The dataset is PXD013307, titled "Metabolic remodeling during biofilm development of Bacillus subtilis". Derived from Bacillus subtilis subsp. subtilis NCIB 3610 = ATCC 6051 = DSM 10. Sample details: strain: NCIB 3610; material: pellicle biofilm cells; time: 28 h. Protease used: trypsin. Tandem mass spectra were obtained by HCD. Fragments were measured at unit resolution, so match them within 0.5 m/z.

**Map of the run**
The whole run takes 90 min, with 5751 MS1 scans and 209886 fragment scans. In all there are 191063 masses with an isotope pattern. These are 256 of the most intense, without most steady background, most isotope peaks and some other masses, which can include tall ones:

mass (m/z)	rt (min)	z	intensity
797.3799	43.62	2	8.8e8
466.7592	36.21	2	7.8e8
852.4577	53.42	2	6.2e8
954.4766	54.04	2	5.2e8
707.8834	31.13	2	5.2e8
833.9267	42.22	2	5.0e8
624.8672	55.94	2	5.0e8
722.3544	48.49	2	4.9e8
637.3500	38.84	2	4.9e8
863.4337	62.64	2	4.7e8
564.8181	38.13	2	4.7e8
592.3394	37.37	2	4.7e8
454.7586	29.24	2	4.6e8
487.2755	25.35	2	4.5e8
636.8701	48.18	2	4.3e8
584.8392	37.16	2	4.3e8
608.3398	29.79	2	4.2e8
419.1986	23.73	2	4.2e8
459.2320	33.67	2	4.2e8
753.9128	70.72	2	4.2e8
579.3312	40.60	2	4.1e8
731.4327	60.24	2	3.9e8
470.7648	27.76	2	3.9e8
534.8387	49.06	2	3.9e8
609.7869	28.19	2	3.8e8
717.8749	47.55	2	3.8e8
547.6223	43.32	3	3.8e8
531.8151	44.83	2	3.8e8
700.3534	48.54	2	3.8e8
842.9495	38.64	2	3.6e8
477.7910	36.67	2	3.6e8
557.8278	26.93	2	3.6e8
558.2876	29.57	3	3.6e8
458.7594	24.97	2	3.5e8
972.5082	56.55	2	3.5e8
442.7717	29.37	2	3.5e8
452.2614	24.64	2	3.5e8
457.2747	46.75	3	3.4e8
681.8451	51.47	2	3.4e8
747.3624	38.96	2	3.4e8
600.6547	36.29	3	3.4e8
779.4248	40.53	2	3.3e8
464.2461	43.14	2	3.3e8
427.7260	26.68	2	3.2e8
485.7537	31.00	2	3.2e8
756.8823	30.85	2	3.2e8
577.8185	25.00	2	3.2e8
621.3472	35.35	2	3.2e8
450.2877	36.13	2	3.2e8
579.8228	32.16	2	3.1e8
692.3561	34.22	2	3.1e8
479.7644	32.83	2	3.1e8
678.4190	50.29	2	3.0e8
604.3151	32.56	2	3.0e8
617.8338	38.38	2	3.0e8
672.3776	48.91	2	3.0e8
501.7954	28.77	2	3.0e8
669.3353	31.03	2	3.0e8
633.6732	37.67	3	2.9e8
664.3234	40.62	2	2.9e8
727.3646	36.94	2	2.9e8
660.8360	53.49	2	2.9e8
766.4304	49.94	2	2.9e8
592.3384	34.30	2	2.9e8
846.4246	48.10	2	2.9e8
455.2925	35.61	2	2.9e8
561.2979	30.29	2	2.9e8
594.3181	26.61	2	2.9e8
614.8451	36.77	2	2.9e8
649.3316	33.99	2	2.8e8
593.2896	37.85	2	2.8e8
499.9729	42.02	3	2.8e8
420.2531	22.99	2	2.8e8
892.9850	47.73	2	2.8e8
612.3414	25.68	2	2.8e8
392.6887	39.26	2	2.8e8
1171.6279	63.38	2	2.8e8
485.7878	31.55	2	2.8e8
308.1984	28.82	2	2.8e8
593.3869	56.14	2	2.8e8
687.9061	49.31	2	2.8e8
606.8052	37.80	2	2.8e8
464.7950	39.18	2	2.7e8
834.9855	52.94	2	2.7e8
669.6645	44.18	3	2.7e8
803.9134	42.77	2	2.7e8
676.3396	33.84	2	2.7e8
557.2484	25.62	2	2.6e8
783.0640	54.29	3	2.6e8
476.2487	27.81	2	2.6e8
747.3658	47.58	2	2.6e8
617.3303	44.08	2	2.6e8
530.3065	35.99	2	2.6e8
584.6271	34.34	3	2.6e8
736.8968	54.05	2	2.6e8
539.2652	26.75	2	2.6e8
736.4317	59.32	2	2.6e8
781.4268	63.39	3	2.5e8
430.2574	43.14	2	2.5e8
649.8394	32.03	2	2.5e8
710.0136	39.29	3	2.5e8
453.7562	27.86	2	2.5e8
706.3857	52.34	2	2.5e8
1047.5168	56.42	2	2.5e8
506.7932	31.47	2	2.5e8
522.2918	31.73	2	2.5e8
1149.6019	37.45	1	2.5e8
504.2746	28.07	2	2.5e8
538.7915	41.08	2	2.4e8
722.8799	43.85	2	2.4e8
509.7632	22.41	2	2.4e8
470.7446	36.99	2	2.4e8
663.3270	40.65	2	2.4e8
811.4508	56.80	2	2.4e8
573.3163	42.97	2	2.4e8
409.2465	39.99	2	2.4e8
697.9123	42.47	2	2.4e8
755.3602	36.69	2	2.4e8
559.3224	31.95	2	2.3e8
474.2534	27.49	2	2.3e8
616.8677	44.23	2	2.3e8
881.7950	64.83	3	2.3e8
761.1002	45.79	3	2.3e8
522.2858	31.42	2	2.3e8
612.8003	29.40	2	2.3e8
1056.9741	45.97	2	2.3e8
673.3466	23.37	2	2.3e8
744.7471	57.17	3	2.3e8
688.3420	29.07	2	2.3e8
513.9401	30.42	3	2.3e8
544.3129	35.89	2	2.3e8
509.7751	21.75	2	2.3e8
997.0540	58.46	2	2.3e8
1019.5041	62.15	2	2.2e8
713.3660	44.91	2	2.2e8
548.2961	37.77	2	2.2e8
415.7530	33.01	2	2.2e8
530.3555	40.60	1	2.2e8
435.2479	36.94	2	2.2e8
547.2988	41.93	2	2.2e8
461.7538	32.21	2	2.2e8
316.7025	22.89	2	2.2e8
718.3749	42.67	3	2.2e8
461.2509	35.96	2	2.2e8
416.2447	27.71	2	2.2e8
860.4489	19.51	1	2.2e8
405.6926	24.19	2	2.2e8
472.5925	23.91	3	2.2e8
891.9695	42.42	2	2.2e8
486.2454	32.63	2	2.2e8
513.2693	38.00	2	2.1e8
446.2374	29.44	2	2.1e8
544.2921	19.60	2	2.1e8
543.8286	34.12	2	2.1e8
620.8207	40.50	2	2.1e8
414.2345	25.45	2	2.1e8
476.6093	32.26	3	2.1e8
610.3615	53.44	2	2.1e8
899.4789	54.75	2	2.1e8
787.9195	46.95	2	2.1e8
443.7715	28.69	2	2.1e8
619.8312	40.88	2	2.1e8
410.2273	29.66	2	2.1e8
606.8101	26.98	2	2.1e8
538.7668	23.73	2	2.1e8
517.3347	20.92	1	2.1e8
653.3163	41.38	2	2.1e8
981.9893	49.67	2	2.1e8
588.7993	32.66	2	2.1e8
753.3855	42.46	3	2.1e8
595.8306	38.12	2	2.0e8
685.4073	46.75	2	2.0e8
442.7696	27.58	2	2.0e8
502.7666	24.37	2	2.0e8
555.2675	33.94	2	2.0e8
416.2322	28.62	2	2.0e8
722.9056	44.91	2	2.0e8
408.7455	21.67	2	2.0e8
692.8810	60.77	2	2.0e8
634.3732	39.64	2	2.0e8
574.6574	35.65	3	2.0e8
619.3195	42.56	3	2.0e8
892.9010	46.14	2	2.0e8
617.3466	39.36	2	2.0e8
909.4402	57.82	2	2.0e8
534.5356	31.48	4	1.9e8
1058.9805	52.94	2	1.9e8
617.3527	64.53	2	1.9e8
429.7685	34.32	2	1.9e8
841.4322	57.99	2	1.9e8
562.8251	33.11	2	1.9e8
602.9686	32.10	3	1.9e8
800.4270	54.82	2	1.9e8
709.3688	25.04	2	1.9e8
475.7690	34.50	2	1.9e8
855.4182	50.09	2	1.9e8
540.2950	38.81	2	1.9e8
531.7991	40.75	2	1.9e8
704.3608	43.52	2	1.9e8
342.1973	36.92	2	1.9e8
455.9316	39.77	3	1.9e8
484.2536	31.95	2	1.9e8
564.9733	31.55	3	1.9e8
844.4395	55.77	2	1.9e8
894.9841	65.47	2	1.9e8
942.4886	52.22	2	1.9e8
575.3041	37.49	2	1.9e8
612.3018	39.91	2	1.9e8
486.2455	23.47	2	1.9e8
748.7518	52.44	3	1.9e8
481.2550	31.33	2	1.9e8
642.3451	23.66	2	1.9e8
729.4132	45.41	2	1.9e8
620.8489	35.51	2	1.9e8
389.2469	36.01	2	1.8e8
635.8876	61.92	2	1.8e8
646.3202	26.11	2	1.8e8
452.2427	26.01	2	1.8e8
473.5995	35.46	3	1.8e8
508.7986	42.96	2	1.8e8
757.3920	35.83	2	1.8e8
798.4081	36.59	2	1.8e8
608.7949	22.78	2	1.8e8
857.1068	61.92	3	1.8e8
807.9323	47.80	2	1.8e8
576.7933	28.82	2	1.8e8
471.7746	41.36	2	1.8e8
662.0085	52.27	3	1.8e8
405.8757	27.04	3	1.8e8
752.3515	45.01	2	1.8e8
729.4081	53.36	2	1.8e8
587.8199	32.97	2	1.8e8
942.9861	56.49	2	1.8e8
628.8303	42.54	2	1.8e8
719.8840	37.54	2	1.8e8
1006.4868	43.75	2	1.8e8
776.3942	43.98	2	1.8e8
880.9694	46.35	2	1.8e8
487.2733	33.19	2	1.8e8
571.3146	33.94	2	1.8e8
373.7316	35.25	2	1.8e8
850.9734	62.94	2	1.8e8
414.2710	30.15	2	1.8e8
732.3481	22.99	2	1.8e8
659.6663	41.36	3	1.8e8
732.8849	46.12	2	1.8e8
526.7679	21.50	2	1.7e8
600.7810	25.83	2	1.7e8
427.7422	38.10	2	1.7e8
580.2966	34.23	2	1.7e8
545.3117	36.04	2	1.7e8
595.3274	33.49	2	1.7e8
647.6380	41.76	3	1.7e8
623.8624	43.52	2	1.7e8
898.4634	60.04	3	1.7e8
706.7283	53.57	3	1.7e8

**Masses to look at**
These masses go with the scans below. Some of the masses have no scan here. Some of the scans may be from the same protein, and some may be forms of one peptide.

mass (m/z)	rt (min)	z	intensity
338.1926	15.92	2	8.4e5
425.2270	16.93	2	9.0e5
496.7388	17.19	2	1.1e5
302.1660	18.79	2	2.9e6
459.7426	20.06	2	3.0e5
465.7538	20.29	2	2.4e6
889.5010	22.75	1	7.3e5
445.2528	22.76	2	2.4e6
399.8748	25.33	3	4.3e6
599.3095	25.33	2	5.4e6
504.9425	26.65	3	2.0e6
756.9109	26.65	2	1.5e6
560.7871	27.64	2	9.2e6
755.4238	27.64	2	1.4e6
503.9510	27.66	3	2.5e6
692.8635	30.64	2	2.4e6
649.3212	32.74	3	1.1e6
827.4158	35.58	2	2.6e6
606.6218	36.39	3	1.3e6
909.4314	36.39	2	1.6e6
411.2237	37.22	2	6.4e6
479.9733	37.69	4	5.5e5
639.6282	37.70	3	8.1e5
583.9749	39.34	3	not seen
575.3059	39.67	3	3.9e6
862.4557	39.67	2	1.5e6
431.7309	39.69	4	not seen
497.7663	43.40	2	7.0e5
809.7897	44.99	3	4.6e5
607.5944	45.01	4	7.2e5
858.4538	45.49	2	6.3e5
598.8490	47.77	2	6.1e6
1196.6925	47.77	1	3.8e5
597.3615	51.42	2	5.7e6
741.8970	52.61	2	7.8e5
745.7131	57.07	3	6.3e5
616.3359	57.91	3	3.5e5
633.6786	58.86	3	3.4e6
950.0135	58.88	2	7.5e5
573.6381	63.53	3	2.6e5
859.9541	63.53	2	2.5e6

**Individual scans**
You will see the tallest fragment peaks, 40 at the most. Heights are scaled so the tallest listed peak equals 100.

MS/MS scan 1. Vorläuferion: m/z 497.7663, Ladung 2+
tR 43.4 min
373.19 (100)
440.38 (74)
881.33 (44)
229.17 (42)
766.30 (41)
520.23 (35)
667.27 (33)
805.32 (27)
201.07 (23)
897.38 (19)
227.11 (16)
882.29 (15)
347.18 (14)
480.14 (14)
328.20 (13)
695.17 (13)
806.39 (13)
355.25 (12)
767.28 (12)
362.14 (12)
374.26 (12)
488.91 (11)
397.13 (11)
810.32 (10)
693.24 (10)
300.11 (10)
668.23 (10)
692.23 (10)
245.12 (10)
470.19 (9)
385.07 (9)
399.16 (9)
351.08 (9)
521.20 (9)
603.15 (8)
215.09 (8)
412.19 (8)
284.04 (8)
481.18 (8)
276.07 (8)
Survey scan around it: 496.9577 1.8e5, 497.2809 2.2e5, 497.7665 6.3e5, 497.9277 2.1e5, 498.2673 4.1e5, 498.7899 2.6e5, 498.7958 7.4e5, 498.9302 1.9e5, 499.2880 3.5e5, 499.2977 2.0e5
Putative peptide: IDVFFPEK
Match probability: 99%
Alternatives: -
From: Putative cell wall shaping protein YabE (yabE, P37546)
Identified fragments:
201.07  a2
229.17  b2
276.07  y2
300.11  a3
328.20  b3
355.25  y3-H2O
373.19  y3
374.26  y3 13C
488.91  precursor-H2O++
520.23  y4
521.20  y4 13C
667.27  y5
668.23  y5 13C
766.30  y6
767.28  y6 13C
881.33  y7
882.29  y7 13C

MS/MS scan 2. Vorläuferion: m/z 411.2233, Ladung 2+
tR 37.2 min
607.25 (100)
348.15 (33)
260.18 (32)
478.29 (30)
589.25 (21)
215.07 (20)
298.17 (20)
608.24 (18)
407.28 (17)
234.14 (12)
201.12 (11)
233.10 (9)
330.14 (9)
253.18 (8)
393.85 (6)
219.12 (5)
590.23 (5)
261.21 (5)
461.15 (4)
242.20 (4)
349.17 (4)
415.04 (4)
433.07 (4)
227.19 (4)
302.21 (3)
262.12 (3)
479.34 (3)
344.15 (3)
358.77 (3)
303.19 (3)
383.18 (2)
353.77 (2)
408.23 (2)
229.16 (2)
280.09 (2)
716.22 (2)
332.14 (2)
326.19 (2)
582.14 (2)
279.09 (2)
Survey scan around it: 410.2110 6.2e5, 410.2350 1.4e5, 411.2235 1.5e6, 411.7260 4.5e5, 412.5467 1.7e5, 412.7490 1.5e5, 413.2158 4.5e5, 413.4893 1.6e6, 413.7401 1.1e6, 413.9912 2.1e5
Putative peptide: DVEAFLK
Match probability: 99%
Alternatives: -
From: DNA polymerase/3'-5' exonuclease PolX (polX, P94544)
Identified fragments:
215.07  b2
242.20  y2-H2O
260.18  y2
344.15  b3
353.77  y6++
407.28  y3
408.23  y3 13C
415.04  b4
478.29  y4
479.34  y4 13C
589.25  y5-H2O
607.25  y5
608.24  y5 13C

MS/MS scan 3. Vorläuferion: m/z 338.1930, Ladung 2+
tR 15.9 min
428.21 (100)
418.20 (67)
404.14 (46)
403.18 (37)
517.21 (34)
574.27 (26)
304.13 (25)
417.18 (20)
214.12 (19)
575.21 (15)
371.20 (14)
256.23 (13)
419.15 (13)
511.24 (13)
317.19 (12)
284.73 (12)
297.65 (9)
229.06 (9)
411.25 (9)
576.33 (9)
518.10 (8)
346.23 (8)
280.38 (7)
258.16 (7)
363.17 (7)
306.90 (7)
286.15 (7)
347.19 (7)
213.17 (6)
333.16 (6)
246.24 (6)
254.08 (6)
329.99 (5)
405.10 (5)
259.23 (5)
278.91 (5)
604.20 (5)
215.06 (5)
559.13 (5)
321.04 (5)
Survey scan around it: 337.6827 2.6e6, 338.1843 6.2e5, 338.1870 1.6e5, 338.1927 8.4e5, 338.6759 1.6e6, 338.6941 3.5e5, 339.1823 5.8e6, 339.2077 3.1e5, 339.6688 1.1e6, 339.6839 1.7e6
Putative peptide: TGVTAAR
Match probability: 99%
Alternatives: -
From: DNA polymerase/3'-5' exonuclease PolX (polX, P94544)
Identified fragments:
229.06  y2-NH3
246.24  y2
258.16  b3
317.19  y3
418.20  y4
419.15  y4 13C
517.21  y5
518.10  y5 13C
574.27  y6

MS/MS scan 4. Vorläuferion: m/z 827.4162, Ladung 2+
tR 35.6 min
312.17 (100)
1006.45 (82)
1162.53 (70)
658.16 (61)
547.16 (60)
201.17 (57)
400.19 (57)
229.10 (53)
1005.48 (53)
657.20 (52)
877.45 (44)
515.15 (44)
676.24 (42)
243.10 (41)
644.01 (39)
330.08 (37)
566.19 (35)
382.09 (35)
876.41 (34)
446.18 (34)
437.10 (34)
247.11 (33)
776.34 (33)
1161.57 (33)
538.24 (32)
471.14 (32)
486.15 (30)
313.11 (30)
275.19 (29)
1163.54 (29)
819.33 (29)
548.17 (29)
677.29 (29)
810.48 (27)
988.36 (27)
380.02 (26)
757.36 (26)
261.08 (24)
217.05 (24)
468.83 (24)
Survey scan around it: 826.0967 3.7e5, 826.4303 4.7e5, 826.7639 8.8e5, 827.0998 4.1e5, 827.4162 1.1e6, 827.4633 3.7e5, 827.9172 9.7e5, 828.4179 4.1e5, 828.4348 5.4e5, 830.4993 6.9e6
Putative peptide: ISEYGVETVETGEIK
Match probability: 99%
Alternatives: -
From: DNA polymerase/3'-5' exonuclease PolX (polX, P94544)
Identified fragments:
201.17  b2
312.17  b3-H2O
330.08  b3
446.18  y4
547.16  y5
548.17  y5 13C
676.24  y6
757.36  y7-H2O
819.33  precursor-NH3++
876.41  y8
988.36  y9-NH3
1005.48  y9
1161.57  y11

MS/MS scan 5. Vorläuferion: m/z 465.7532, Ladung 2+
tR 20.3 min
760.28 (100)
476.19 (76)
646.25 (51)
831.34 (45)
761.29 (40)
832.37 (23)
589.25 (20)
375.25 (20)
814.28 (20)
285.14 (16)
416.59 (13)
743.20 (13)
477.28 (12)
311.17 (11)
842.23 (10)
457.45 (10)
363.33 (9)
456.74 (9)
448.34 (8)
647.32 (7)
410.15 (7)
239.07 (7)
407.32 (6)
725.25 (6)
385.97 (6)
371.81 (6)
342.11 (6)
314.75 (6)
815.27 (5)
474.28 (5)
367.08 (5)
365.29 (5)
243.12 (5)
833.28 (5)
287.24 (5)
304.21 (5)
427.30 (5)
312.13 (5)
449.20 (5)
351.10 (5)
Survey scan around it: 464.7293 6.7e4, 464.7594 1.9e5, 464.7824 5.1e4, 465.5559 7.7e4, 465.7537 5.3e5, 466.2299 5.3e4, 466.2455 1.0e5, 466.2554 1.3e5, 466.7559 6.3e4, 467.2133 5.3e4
Putative peptide: VANGLTAER
Match probability: 99%
Alternatives: -
From: DNA polymerase/3'-5' exonuclease PolX (polX, P94544)
Identified fragments:
285.14  b3
304.21  y2
342.11  b4
375.25  y3
456.74  precursor-H2O++
457.45  precursor-NH3++
476.19  y4
477.28  y4 13C
589.25  y5
646.25  y6
647.32  y6 13C
743.20  y7-NH3
760.28  y7
761.29  y7 13C
814.28  y8-NH3
815.27  y8-NH3 13C
831.34  y8
832.37  y8 13C

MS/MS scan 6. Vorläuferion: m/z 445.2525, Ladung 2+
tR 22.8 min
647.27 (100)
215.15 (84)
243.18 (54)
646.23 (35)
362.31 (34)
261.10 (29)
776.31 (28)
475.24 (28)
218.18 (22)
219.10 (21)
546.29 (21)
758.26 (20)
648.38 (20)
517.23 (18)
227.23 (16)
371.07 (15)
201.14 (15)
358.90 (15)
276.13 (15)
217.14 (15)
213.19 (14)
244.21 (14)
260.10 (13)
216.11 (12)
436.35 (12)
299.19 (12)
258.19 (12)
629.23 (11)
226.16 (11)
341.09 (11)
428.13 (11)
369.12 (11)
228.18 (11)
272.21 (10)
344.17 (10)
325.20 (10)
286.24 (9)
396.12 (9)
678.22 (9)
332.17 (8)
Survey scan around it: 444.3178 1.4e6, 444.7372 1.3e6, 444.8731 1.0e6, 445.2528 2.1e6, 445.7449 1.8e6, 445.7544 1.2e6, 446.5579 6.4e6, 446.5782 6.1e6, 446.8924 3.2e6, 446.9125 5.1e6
Putative peptide: LETALTNK
Match probability: 99%
Alternatives: -
From: DNA polymerase/3'-5' exonuclease PolX (polX, P94544)
Identified fragments:
215.15  a2
243.18  b2
261.10  y2
344.17  b3
362.31  y3
436.35  precursor-H2O++
475.24  y4
546.29  y5
629.23  b6
647.27  y6
648.38  y6 13C
776.31  y7

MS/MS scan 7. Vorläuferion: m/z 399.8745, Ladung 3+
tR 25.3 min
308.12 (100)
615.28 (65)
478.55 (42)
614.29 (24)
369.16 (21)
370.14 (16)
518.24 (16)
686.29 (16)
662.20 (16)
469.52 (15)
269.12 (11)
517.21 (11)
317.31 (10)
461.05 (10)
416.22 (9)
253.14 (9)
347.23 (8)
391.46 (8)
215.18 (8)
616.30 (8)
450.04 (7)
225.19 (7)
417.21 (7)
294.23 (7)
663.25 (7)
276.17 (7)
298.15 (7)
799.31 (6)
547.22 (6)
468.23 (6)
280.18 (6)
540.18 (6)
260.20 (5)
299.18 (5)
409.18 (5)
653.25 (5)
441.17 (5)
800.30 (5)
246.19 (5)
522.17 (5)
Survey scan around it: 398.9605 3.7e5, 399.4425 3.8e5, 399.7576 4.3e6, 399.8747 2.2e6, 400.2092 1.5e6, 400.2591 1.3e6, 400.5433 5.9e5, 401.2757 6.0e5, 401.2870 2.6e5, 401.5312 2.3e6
Putative peptide: ELGVHDAESLK
Match probability: 99%
Alternatives: -
From: DNA polymerase/3'-5' exonuclease PolX (polX, P94544)
Identified fragments:
215.18  a2
225.19  b2-H2O
260.20  y2
269.12  b5++
317.31  b6-H2O++
347.23  y3
469.52  b9++ or y9-H2O++
478.55  y9++
517.21  b10-H2O++
518.24  b5-H2O
547.22  y5
662.20  y6
663.25  y6 13C
799.31  y7

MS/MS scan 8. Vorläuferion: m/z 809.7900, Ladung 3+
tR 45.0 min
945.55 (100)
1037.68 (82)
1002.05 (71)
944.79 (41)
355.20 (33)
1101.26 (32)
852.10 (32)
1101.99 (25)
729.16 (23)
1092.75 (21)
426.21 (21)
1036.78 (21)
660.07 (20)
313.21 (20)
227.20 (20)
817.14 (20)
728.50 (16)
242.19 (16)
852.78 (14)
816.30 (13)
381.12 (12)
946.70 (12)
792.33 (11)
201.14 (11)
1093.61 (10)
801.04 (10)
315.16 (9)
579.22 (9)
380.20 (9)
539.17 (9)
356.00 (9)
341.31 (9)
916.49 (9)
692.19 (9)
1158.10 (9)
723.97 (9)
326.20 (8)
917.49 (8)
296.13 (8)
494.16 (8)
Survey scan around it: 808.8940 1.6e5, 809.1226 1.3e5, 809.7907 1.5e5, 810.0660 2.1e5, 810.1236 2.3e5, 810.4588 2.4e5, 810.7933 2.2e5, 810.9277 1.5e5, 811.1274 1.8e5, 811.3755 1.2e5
Putative peptide: ILQALGEAGKQPERFPIGYALR
Match probability: 99%
Alternatives: -
From: DNA polymerase/3'-5' exonuclease PolX (polX, P94544)
Identified fragments:
227.20  b2
341.31  y3-H2O
355.20  b3
426.21  b4
579.22  y5
660.07  y11++
692.19  y6 or y19+++
723.97  y12++
816.30  y14++
852.10  y15++
944.79  y17++ or b18-H2O++
1092.75  y9
1093.61  y9 13C
1101.26  y20++
1158.10  y21++

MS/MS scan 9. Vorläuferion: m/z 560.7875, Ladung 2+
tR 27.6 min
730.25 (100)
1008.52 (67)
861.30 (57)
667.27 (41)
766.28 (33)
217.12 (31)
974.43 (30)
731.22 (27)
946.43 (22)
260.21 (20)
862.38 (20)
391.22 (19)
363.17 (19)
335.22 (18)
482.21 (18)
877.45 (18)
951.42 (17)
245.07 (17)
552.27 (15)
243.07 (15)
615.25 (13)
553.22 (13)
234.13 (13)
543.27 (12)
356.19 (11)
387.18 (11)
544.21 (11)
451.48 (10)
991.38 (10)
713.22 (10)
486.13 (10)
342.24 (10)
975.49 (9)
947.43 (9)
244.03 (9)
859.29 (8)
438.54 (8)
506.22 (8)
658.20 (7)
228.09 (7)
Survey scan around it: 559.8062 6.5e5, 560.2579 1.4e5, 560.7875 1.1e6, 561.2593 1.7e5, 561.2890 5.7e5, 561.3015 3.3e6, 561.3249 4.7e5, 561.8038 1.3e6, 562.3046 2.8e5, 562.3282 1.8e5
Putative peptide: RTEVEDMLK
Match probability: 90%
Alternatives: -
Identified fragments:
260.21  y2
387.18  b3
391.22  y3
486.13  b4
506.22  y4
615.25  b5
713.22  b6-NH3
730.25  b6
731.22  b6 13C
861.30  b7
862.38  b7 13C
946.43  y8-H2O or a8
974.43  b8
975.49  b8 13C

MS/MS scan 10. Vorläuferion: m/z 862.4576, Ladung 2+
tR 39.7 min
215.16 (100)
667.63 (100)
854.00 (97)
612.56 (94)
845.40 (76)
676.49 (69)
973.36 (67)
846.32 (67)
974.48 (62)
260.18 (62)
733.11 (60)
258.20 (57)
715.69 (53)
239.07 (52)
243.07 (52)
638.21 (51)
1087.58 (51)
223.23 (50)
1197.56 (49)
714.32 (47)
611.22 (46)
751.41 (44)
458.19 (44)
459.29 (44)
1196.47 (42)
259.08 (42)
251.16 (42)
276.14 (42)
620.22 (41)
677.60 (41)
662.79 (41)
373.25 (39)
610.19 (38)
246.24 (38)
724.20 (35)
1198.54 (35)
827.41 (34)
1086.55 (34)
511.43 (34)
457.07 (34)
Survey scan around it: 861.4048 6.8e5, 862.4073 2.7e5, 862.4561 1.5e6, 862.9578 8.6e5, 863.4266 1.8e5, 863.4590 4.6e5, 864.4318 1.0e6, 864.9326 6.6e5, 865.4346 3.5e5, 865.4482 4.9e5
Putative peptide: EIEEHLSQFTHIIK
Match probability: 98%
Alternatives: -
From: DNA polymerase/3'-5' exonuclease PolX (polX, P94544)
Identified fragments:
215.16  a2
243.07  b2
260.18  y2
373.25  y3
611.22  y5
612.56  y10++
620.22  b5-H2O
638.21  b5
751.41  b6
973.36  y8
1086.55  y9

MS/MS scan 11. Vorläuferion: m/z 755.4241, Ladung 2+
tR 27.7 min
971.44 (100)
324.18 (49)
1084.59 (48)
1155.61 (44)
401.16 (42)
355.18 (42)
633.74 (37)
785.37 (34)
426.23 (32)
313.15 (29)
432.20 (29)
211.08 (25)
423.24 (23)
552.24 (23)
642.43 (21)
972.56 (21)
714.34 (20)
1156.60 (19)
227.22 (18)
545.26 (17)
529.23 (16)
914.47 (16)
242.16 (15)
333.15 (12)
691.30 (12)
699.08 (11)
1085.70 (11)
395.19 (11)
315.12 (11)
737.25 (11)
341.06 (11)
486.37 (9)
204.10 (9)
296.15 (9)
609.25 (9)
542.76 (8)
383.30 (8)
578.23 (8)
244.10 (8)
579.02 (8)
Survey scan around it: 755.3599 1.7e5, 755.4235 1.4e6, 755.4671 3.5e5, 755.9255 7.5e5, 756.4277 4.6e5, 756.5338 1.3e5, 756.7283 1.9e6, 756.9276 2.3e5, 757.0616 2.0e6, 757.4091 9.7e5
Compared with scan 8, this peptide measures about 917.51 Da lighter. The peaks in common include scan 8's b2, b3 and b4. Moved by the same mass, divided by the ion's charge: scan 8's y20++ to 642.43 (y12++ here), y21++ to 699.08 (y13++ here).
Putative peptide: ILQALGEAGKQPER
Match probability: 99%
Alternatives: -
From: DNA polymerase/3'-5' exonuclease PolX (polX, P94544)
Identified fragments:
227.22  b2
355.18  b3
401.16  y3
426.23  b4
486.37  y9++
529.23  y4
542.76  y10++
578.23  b6-H2O or y11++
642.43  y12++
699.08  y13++
714.34  y6
785.37  y7
914.47  y8
971.44  y9
972.56  y9 13C
1084.59  y10
1085.70  y10 13C
1155.61  y11
1156.60  y11 13C

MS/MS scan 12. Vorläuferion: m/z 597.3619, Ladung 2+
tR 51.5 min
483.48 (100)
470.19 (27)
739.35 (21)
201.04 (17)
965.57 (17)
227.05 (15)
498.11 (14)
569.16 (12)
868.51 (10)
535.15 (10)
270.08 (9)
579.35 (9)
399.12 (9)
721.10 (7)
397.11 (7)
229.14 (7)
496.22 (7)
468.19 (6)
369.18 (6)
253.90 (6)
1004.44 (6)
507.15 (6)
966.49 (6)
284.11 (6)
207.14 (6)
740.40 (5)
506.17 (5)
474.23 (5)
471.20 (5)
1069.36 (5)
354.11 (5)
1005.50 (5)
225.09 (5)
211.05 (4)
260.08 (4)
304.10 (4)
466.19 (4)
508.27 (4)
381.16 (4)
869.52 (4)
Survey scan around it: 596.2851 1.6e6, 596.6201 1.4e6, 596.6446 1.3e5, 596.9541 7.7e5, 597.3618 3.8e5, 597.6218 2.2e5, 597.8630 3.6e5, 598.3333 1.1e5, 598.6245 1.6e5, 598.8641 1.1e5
Putative peptide: EVPEGLVPLLK
Match probability: 99%
Alternatives: -
From: DNA polymerase/3'-5' exonuclease PolX (polX, P94544)
Identified fragments:
201.04  a2
211.05  b2-H2O
229.14  b2
260.08  y2
470.19  y4
471.20  y4 13C
483.48  y9++
569.16  y5
739.35  y7
740.40  y7 13C
868.51  y8
869.52  y8 13C
965.57  y9
966.49  y9 13C

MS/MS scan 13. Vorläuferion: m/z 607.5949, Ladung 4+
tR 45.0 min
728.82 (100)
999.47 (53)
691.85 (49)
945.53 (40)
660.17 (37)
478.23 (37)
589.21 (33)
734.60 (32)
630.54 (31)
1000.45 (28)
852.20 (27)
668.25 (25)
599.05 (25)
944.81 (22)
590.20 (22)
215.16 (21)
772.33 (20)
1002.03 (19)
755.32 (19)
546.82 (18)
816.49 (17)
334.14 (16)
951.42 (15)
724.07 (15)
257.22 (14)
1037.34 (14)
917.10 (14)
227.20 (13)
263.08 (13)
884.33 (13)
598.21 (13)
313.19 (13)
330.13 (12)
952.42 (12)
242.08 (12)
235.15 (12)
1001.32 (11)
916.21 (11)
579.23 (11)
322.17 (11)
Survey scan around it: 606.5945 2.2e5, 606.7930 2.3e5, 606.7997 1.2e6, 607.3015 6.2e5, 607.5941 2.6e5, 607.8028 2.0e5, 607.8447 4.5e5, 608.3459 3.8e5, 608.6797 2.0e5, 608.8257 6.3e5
Same neutral mass as scan 8, in a different charge state and at about the same time. Shared peaks include scan 8's b2, y5, y11++, y12++, y14++ and y15++.
Putative peptide: ILQALGEAGKQPERFPIGYALR
Match probability: 99%
Alternatives: -
From: DNA polymerase/3'-5' exonuclease PolX (polX, P94544)
Identified fragments:
227.20  b2
579.23  y5
630.54  y17+++
660.17  y11++
668.25  y18+++ or b13++
691.85  y19+++
724.07  y12++
734.60  y20+++
772.33  y21+++ or y7-NH3
816.49  y14++
852.20  y15++
916.21  b17-H2O++ or y16++
944.81  b18-H2O++ or y17++
1002.03  y18++
1037.34  y19++

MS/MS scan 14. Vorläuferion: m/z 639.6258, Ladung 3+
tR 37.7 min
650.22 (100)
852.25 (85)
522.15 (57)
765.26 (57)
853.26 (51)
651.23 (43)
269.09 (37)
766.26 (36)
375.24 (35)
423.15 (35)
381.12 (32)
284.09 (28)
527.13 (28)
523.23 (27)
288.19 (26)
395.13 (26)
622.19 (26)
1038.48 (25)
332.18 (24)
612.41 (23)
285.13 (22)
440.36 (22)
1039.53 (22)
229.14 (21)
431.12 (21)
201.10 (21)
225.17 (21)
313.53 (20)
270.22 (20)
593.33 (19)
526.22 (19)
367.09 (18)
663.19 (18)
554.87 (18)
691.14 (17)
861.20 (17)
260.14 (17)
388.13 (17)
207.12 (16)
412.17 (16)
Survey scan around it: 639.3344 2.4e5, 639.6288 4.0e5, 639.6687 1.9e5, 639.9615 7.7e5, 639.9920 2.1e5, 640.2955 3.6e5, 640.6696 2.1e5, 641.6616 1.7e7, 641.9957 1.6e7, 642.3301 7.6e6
Putative peptide: GDLHMHSTWSDGAFSIR
Match probability: 90%
Alternatives: -
From: DNA polymerase/3'-5' exonuclease PolX (polX, P94544)
Identified fragments:
288.19  y2
375.24  y3
395.13  a4
423.15  b4
431.12  b8-H2O++
440.36  b8++
522.15  y4
526.22  a5
593.33  y5
650.22  y6
651.23  y6 13C
663.19  b12++ or a6
691.14  b6
765.26  y7
766.26  y7 13C
852.25  y8
853.26  y8 13C
861.20  b8-H2O
1038.48  y9

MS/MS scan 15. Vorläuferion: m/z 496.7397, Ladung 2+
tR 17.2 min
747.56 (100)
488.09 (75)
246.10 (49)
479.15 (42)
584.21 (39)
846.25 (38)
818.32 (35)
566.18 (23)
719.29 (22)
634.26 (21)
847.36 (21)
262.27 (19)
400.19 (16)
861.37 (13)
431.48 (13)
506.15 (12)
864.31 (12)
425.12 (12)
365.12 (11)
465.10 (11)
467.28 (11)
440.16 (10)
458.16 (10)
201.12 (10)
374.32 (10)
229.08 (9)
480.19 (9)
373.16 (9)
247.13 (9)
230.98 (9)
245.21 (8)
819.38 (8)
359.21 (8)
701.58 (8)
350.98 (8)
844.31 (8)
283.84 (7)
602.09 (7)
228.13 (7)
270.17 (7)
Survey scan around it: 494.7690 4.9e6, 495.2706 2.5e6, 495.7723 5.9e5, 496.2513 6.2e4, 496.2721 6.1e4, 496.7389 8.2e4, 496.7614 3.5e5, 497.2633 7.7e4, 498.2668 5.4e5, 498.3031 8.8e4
Putative peptide: MNIKDEDK
Match probability: 99%
Alternatives: -
From: Putative cell wall shaping protein YabE (yabE, P37546)
Identified fragments:
228.13  b2-H2O
229.08  b2-NH3
246.10  b2
359.21  b3
373.16  y3-H2O
374.32  y6++
431.48  y7++
488.09  precursor-H2O++
506.15  y4
584.21  b5-H2O
602.09  b5
634.26  y5
747.56  y6
844.31  y7-NH3
846.25  b7
847.36  b7 13C
861.37  y7

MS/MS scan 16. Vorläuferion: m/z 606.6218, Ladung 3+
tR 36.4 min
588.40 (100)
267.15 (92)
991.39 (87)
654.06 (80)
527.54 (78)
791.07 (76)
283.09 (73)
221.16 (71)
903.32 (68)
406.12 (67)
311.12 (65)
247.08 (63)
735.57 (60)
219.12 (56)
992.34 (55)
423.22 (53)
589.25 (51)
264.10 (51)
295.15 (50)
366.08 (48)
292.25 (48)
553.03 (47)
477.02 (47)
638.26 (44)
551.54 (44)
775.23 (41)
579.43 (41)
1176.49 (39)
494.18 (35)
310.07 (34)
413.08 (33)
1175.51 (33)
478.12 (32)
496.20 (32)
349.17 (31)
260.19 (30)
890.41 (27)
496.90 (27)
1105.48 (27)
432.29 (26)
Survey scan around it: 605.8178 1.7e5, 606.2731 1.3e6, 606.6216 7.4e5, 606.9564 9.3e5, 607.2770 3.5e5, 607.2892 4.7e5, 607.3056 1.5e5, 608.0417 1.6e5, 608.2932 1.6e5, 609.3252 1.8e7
Putative peptide: GYQYMAITDHSQYLK
Match probability: 99%
Alternatives: -
From: DNA polymerase/3'-5' exonuclease PolX (polX, P94544)
Identified fragments:
221.16  b2
260.19  y2
349.17  b3
423.22  y3
496.20  y8++
553.03  y9++
588.40  y10++
638.26  y5
654.06  y11++
735.57  y12++
775.23  y6
890.41  y7
991.39  y8
992.34  y8 13C
1175.51  y10

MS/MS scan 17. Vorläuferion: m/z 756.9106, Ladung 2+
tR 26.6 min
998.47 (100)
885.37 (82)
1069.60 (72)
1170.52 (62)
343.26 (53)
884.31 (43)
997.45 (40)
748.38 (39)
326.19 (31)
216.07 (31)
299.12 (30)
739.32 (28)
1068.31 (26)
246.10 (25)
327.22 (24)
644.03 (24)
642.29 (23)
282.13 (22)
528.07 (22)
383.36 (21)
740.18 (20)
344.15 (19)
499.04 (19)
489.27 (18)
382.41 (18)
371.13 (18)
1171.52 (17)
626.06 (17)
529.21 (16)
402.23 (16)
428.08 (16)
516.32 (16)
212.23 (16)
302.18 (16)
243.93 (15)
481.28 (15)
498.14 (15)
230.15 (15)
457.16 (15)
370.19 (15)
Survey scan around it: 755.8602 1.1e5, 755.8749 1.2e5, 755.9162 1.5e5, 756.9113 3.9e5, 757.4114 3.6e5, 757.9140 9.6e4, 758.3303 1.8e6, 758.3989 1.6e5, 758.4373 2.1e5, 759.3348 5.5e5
Putative peptide: KTNTALELNANPAR
Match probability: 99%
Alternatives: -
From: DNA polymerase/3'-5' exonuclease PolX (polX, P94544)
Identified fragments:
230.15  b2
246.10  y2
326.19  b3-H2O
343.26  y3
344.15  b3
428.08  b4-NH3
457.16  y4
498.14  b5-H2O
499.04  b5-NH3 or y9++
516.32  b5
528.07  y5
642.29  y6
884.31  y8
997.45  y9
1170.52  b11
1171.52  b11 13C

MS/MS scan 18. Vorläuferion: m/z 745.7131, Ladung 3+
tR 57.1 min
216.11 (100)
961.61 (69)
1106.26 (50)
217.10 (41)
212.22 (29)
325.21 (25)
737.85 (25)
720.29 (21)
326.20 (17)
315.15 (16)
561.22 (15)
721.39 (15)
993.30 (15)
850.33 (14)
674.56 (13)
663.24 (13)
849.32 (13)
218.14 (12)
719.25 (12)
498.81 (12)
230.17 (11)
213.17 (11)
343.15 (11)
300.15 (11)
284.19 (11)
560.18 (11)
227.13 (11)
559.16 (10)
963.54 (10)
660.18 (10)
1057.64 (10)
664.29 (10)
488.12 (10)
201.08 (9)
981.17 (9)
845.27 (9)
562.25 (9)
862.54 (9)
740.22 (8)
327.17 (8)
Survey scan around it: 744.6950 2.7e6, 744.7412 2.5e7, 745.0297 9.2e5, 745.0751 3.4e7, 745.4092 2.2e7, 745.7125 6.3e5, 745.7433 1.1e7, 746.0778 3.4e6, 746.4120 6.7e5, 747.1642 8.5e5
Putative peptide: unknown

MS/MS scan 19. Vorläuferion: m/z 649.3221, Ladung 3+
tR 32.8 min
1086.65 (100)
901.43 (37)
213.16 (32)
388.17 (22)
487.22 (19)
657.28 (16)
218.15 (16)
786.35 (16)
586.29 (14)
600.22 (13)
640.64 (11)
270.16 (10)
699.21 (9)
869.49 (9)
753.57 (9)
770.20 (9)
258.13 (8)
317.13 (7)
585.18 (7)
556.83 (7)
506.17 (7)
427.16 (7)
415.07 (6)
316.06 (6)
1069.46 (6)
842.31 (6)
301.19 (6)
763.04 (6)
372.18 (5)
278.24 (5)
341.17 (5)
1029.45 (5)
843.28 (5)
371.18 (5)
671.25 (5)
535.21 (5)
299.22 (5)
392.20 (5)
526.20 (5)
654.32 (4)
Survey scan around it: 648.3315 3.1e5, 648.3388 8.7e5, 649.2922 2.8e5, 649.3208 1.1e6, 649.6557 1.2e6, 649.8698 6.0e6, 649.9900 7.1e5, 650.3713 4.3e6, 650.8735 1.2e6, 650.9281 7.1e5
Putative peptide: KGYQYMAITDHSQYLK
Match probability: 90%
Alternatives: -
From: DNA polymerase/3'-5' exonuclease PolX (polX, P94544)
Identified fragments:
388.17  y6++
487.22  y8-H2O++
586.29  b10++
753.57  b13-H2O++
842.31  b7

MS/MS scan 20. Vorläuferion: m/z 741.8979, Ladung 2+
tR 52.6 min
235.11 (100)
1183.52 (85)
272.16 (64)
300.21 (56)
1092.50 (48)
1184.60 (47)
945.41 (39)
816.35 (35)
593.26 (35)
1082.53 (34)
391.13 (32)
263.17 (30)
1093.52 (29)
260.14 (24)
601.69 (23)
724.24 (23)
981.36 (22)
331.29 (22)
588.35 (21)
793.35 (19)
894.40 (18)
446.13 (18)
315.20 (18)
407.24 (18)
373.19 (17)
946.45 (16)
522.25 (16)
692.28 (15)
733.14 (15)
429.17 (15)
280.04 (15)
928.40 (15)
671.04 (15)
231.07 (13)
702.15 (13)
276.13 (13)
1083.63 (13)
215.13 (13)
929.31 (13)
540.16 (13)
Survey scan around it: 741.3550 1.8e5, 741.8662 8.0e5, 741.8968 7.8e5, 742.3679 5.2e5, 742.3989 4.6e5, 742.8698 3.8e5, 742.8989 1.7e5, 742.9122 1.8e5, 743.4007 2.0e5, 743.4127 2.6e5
Putative peptide: IWTTSTTVADFLK
Match probability: 99%
Alternatives: -
From: Putative cell wall shaping protein YabE (yabE, P37546)
Identified fragments:
260.14  y2
272.16  a2
300.21  b2
373.19  a3
407.24  y3
522.25  y4
593.26  y5
692.28  y6
733.14  precursor-H2O++
793.35  y7
894.40  y8
981.36  y9
1082.53  y10
1083.63  y10 13C
1183.52  y11
1184.60  y11 13C

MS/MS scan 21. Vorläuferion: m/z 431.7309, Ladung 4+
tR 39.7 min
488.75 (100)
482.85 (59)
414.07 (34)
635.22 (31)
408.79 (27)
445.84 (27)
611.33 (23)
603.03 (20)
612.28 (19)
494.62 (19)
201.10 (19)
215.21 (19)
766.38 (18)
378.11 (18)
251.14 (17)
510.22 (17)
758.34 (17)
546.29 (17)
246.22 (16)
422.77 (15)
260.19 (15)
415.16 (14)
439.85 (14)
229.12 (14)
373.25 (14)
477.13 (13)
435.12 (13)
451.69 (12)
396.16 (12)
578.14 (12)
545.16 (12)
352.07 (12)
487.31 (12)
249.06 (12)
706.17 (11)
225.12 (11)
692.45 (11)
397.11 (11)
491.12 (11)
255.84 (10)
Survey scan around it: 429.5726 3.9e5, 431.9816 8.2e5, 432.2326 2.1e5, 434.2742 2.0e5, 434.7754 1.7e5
The same neutral mass as scan 10, in a different charge state and at about the same time. The peaks in common include scan 10's y2, y3 and y5.
Putative peptide: EIEEHLSQFTHIIK
Match probability: 99%
Alternatives: -
From: DNA polymerase/3'-5' exonuclease PolX (polX, P94544)
Identified fragments:
225.12  b2-H2O
255.84  y4++
260.19  y2
373.25  y3
487.31  y8++
488.75  y12-H2O+++ or b12+++
510.22  y4
611.33  y5
758.34  y6

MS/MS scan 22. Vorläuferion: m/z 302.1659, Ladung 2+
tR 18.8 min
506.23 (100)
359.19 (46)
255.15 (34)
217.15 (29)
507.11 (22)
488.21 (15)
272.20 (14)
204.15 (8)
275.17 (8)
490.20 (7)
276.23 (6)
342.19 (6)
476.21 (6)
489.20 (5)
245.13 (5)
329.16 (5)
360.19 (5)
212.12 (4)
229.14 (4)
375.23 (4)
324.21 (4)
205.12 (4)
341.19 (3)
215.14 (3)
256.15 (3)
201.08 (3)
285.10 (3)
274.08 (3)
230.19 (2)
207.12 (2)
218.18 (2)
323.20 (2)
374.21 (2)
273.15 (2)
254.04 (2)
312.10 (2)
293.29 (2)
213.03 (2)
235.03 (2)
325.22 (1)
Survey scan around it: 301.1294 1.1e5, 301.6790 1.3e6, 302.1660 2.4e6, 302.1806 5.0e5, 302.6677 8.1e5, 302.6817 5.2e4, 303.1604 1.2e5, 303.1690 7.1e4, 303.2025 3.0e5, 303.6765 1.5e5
Putative peptide: unidentified

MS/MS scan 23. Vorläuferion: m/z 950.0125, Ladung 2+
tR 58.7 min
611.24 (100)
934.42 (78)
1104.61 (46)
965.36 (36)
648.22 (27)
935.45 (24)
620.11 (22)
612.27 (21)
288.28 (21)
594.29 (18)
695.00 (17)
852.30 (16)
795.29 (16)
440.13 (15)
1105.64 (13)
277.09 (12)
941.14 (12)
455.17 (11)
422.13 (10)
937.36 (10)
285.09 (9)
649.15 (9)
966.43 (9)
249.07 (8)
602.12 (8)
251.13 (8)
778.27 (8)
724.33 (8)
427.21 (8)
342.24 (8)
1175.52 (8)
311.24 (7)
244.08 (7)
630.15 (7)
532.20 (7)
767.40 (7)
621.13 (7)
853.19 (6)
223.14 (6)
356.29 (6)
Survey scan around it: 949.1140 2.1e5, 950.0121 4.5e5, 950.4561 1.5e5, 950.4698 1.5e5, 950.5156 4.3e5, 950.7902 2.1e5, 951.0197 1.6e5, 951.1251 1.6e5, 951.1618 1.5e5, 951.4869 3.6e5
Putative peptide: EFYAHFGLPLIPPEIR
Match probability: 99%
Alternatives: -
From: DNA polymerase/3'-5' exonuclease PolX (polX, P94544)
Identified fragments:
249.07  a2
277.09  b2
288.28  y2
422.13  b3-H2O
440.13  b3
594.29  y5-NH3
611.24  y5
612.27  y5 13C
630.15  b5-H2O
648.22  b5
649.15  b5 13C
695.00  y12++
724.33  y6
767.40  a6
778.27  b6-NH3
795.29  b6
852.30  b7
853.19  b7 13C
934.42  y8
935.45  y8 13C
937.36  a8
941.14  precursor-H2O++
965.36  b8
966.43  b8 13C
1104.61  y10
1105.64  y10 13C
1175.52  b10

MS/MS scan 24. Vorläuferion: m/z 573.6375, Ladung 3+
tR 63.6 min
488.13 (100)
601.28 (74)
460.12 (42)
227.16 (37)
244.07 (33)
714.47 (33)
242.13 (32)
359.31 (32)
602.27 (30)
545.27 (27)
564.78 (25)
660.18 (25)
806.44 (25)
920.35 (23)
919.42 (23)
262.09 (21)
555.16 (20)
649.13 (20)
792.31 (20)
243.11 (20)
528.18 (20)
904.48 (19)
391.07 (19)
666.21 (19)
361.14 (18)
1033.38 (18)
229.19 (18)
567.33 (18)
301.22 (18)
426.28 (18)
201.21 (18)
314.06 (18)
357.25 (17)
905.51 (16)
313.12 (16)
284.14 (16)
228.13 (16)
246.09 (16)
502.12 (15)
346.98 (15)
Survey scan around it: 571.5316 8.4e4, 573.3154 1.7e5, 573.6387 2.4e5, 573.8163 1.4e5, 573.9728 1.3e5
Putative peptide: AGYEIDIDQLIELAR
Match probability: 90%
Alternatives: -
From: DNA polymerase/3'-5' exonuclease PolX (polX, P94544)
Identified fragments:
246.09  y2
301.22  y5++
359.31  y3
488.13  y4
601.28  y5
602.27  y5 13C
649.13  b6
714.47  y6 or y12++

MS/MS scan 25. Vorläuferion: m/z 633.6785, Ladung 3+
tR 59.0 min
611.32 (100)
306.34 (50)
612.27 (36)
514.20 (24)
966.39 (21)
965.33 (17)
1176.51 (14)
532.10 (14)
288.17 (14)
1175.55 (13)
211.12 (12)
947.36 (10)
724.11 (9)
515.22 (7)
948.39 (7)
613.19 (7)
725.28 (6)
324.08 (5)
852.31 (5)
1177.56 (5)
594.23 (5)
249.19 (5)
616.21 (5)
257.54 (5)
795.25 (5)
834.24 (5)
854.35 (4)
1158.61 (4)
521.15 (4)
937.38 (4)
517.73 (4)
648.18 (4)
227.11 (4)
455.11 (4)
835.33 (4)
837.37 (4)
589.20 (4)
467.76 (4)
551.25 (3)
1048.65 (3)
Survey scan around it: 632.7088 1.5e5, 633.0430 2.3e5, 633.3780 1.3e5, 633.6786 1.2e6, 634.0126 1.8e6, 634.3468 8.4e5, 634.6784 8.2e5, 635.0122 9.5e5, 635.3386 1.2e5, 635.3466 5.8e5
Same neutral mass as scan 23, at another charge and at about the same time. Shared peaks include that scan's b5, b6, b7, b8, b10, y2 and y5.
Putative peptide: EFYAHFGLPLIPPEIR
Match probability: 99%
Alternatives: -
From: DNA polymerase/3'-5' exonuclease PolX (polX, P94544)
Identified fragments:
257.54  y4++
288.17  y2
306.34  y5++
467.76  y8++
514.20  y4
532.10  b9++
594.23  y5-NH3
611.32  y5
612.27  y5 13C
648.18  b5
795.25  b6
834.24  b7-H2O
837.37  y7
852.31  b7
947.36  b8-H2O
948.39  b8-H2O 13C
965.33  b8
1175.55  b10

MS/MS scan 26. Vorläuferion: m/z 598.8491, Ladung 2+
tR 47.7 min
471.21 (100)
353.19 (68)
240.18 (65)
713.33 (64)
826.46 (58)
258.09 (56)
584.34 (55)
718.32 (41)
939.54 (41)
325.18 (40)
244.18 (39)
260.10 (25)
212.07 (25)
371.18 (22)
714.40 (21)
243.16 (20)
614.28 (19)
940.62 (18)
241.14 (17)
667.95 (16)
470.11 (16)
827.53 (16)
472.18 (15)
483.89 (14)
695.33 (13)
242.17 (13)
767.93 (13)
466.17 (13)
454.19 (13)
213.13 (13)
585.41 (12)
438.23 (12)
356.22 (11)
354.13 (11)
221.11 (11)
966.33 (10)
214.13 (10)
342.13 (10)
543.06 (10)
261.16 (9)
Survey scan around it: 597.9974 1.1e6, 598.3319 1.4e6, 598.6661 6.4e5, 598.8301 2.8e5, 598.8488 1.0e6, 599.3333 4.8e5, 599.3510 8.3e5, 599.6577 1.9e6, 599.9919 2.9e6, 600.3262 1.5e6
Putative peptide: EQLLELPNIK
Match probability: 99%
Alternatives: -
From: DNA polymerase/3'-5' exonuclease PolX (polX, P94544)
Identified fragments:
243.16  y2-NH3
258.09  b2
260.10  y2
353.19  b3-H2O
356.22  y3-H2O
371.18  b3
454.19  y4-NH3
466.17  b4-H2O
471.21  y4
472.18  y4 13C
584.34  y5
585.41  y5 13C
695.33  y6-H2O
713.33  y6
714.40  y6 13C
826.46  y7
827.53  y7 13C
939.54  y8
940.62  y8 13C

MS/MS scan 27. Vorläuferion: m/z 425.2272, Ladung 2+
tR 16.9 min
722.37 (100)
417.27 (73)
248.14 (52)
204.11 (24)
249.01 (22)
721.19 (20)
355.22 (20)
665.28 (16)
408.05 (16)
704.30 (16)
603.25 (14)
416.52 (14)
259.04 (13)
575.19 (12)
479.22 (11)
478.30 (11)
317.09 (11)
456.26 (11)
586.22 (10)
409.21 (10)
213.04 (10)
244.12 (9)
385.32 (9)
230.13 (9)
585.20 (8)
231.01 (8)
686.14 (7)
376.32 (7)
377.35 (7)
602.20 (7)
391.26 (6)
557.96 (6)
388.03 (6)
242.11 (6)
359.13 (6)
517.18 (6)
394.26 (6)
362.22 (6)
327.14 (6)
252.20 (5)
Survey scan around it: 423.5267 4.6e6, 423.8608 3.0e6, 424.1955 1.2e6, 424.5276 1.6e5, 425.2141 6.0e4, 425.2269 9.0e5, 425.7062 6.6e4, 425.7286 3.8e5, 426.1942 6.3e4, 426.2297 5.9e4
Putative peptide: KGWTETK
Match probability: 95%
Alternatives: -
From: DNA polymerase/3'-5' exonuclease PolX (polX, P94544)
Identified fragments:
230.13  y2-H2O
248.14  y2
355.22  b3-NH3
359.13  y3-H2O
416.52  precursor-H2O++
456.26  b4-NH3
478.30  y4
585.20  b5-NH3
602.20  b5
704.30  y6-NH3
721.19  y6

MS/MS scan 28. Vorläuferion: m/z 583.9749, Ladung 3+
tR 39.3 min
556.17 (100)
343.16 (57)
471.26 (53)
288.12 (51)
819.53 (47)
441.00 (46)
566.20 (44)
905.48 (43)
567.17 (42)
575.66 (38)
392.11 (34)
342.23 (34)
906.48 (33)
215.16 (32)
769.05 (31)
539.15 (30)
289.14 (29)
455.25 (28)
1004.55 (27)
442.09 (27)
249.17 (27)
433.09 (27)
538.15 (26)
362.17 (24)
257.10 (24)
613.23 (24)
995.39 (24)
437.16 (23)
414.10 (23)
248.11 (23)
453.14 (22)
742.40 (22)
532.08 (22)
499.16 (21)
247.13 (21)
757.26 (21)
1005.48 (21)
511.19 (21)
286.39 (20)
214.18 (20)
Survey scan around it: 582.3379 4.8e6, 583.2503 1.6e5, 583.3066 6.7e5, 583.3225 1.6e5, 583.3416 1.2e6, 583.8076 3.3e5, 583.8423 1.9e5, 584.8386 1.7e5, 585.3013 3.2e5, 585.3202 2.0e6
Putative peptide: ITADMDVVYEAAKPVK
Match probability: 99%
Alternatives: -
From: Putative cell wall shaping protein YabE (yabE, P37546)
Identified fragments:
215.16  b2
343.16  y3
414.10  b8-H2O++
453.14  y8++
471.26  y4
532.08  b5
613.23  y6
742.40  y7
905.48  y8
1004.55  y9
1005.48  y9 13C

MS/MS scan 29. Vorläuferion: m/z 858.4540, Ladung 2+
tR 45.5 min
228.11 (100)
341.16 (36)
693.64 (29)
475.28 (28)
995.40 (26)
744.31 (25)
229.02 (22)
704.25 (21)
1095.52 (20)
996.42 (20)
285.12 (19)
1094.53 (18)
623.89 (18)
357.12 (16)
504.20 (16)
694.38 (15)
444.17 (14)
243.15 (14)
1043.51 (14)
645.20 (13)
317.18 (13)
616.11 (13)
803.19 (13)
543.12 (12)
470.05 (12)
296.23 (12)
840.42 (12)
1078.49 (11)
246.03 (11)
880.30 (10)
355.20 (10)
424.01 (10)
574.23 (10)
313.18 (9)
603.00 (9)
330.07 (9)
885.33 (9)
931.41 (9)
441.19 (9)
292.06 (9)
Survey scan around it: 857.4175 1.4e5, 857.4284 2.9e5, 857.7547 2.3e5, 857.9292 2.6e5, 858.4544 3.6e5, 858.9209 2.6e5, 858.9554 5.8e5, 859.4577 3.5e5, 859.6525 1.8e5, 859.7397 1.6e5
Putative peptide: INIEPAFQVTVNDAGK
Match probability: 99%
Alternatives: -
From: Putative cell wall shaping protein YabE (yabE, P37546)
Identified fragments:
228.11  b2
313.18  a3
341.16  b3
470.05  b4
504.20  y5
623.89  y12++
704.25  y7
931.41  y9
995.40  b9-NH3
996.42  b9-NH3 13C
1078.49  y10
1095.52  b10-H2O

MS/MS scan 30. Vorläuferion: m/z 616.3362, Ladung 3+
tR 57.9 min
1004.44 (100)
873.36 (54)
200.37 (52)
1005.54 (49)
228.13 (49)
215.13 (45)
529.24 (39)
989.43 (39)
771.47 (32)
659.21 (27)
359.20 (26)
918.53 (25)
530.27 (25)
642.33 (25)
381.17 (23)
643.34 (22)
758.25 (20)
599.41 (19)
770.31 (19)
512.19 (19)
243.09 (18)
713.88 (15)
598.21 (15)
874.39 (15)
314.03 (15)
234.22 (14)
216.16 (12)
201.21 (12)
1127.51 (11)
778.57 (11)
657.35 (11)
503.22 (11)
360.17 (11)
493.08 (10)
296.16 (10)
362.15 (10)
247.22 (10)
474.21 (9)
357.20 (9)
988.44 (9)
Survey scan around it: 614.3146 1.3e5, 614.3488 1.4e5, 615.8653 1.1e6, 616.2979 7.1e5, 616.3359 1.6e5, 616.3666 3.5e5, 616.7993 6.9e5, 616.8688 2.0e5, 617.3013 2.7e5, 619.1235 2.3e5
Putative peptide: AGYEIDIDQLIELARK
Match probability: 90%
Alternatives: -
From: DNA polymerase/3'-5' exonuclease PolX (polX, P94544)
Identified fragments:
503.22  b9++
599.41  y5-NH3
657.35  y11++
713.88  y12++
778.57  y13++

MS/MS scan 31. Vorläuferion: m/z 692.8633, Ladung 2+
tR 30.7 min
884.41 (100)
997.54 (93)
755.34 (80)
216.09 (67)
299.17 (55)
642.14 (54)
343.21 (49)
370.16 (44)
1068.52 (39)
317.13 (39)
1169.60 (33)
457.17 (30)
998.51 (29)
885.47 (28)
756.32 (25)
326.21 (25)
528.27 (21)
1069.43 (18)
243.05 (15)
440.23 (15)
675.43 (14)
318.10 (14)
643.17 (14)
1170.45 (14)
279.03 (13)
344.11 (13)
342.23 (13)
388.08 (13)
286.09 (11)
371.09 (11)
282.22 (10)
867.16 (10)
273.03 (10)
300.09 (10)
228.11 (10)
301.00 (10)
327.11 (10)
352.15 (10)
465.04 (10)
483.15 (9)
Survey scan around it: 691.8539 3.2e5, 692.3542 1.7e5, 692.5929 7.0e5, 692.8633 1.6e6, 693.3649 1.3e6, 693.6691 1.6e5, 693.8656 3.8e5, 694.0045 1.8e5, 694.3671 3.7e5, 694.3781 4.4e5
Compared with scan 17, this peptide measures about 128.09 Da lighter. Recurring here: that scan's y3, y4, y5, y8 and y9. Shifted by that mass: scan 17's b3 to 216.09 (b2 here), b5 to 388.08 (b4 here).
Putative peptide: TNTALELNANPAR
Match probability: 99%
Alternatives: -
From: DNA polymerase/3'-5' exonuclease PolX (polX, P94544)
Identified fragments:
216.09  b2
228.11  y2-H2O
299.17  b3-H2O
317.13  b3
326.21  y3-NH3
343.21  y3
370.16  b4-H2O
388.08  b4
440.23  y4-NH3
457.17  y4
483.15  b5-H2O
528.27  y5
642.14  y6 or y12++
755.34  y7
756.32  y7 13C
884.41  y8
885.47  y8 13C
997.54  y9
998.51  y9 13C
1068.52  y10
1069.43  y10 13C
1169.60  y11
1170.45  y11 13C

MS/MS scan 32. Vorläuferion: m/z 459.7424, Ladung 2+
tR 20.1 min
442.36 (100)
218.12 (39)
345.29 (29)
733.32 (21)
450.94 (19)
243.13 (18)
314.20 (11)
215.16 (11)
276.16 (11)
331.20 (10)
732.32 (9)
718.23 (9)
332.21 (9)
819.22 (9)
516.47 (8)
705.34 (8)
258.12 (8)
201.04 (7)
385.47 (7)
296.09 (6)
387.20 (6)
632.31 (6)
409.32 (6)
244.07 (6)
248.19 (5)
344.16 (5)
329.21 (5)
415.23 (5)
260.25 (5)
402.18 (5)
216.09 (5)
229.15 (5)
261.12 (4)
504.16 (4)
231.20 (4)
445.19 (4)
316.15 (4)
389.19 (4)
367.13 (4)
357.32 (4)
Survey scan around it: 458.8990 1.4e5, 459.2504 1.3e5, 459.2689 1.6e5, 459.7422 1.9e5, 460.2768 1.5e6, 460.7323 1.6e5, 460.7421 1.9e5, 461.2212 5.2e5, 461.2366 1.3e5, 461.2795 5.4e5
Putative peptide: VTDVVEEK
Match probability: 98%
Alternatives: -
From: Putative cell wall shaping protein YabE (yabE, P37546)
Identified fragments:
201.04  b2
258.12  y2-H2O
276.16  y2
316.15  b3
415.23  b4
450.94  precursor-H2O++
504.16  y4
718.23  y6
819.22  y7

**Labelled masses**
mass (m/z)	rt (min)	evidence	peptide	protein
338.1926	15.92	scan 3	TGVTAAR	polX
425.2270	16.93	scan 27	KGWTETK	polX
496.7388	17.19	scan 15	MNIKDEDK	yabE
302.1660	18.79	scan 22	no label	-
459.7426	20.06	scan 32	VTDVVEEK	yabE
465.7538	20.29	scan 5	VANGLTAER	polX
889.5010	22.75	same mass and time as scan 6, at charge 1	LETALTNK	polX
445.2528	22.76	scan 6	LETALTNK	polX
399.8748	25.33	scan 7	ELGVHDAESLK	polX
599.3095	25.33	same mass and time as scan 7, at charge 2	ELGVHDAESLK	polX
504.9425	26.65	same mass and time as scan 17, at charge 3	KTNTALELNANPAR	polX
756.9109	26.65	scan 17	KTNTALELNANPAR	polX
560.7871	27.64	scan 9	RTEVEDMLK	-
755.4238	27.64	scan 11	ILQALGEAGKQPER	polX
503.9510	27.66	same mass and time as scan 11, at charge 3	ILQALGEAGKQPER	polX
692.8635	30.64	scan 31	TNTALELNANPAR	polX
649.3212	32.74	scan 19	KGYQYMAITDHSQYLK	polX
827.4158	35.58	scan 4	ISEYGVETVETGEIK	polX
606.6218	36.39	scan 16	GYQYMAITDHSQYLK	polX
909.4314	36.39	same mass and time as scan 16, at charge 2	GYQYMAITDHSQYLK	polX
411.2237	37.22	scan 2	DVEAFLK	polX
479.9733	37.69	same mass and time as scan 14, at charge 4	GDLHMHSTWSDGAFSIR	polX
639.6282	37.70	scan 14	GDLHMHSTWSDGAFSIR	polX
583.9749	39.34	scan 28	ITADMDVVYEAAKPVK	yabE
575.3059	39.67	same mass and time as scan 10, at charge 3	EIEEHLSQFTHIIK	polX
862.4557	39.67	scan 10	EIEEHLSQFTHIIK	polX
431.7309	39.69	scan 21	EIEEHLSQFTHIIK	polX
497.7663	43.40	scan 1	IDVFFPEK	yabE
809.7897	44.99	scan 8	ILQALGEAGKQPERFPIGYALR	polX
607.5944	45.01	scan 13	ILQALGEAGKQPERFPIGYALR	polX
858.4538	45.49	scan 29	INIEPAFQVTVNDAGK	yabE
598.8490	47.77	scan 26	EQLLELPNIK	polX
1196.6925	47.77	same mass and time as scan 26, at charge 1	EQLLELPNIK	polX
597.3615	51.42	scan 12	EVPEGLVPLLK	polX
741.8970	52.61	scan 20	IWTTSTTVADFLK	yabE
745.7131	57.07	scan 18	no label	-
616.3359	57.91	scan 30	AGYEIDIDQLIELARK	polX
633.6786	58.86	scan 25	EFYAHFGLPLIPPEIR	polX
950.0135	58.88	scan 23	EFYAHFGLPLIPPEIR	polX
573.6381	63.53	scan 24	AGYEIDIDQLIELAR	polX
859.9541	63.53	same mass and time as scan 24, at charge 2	AGYEIDIDQLIELAR	polX

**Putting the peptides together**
- Scans 1, 15, 20, 28, 29 and 32: 6 peptides of Putative cell wall shaping protein YabE (yabE, P37546). These scans cover residues 83-98, 146-161, 165-177, 181-188, 212-219 and 383-390 of its 407 residues.
- Scans 2, 3, 4, 5, 6, 7, 8, 10, 11, 12, 13, 14, 16, 17, 19, 21, 23, 24, 25, 26, 27, 30 and 31: 20 peptides of DNA polymerase/3'-5' exonuclease PolX (polX, P94544). These scans cover residues 82-92, 107-117, 139-160, 164-177, 208-217, 277-291, 298-313, 336-352, 361-385, 451-458, 475-503, 538-551 and 561-567 of its 570 residues.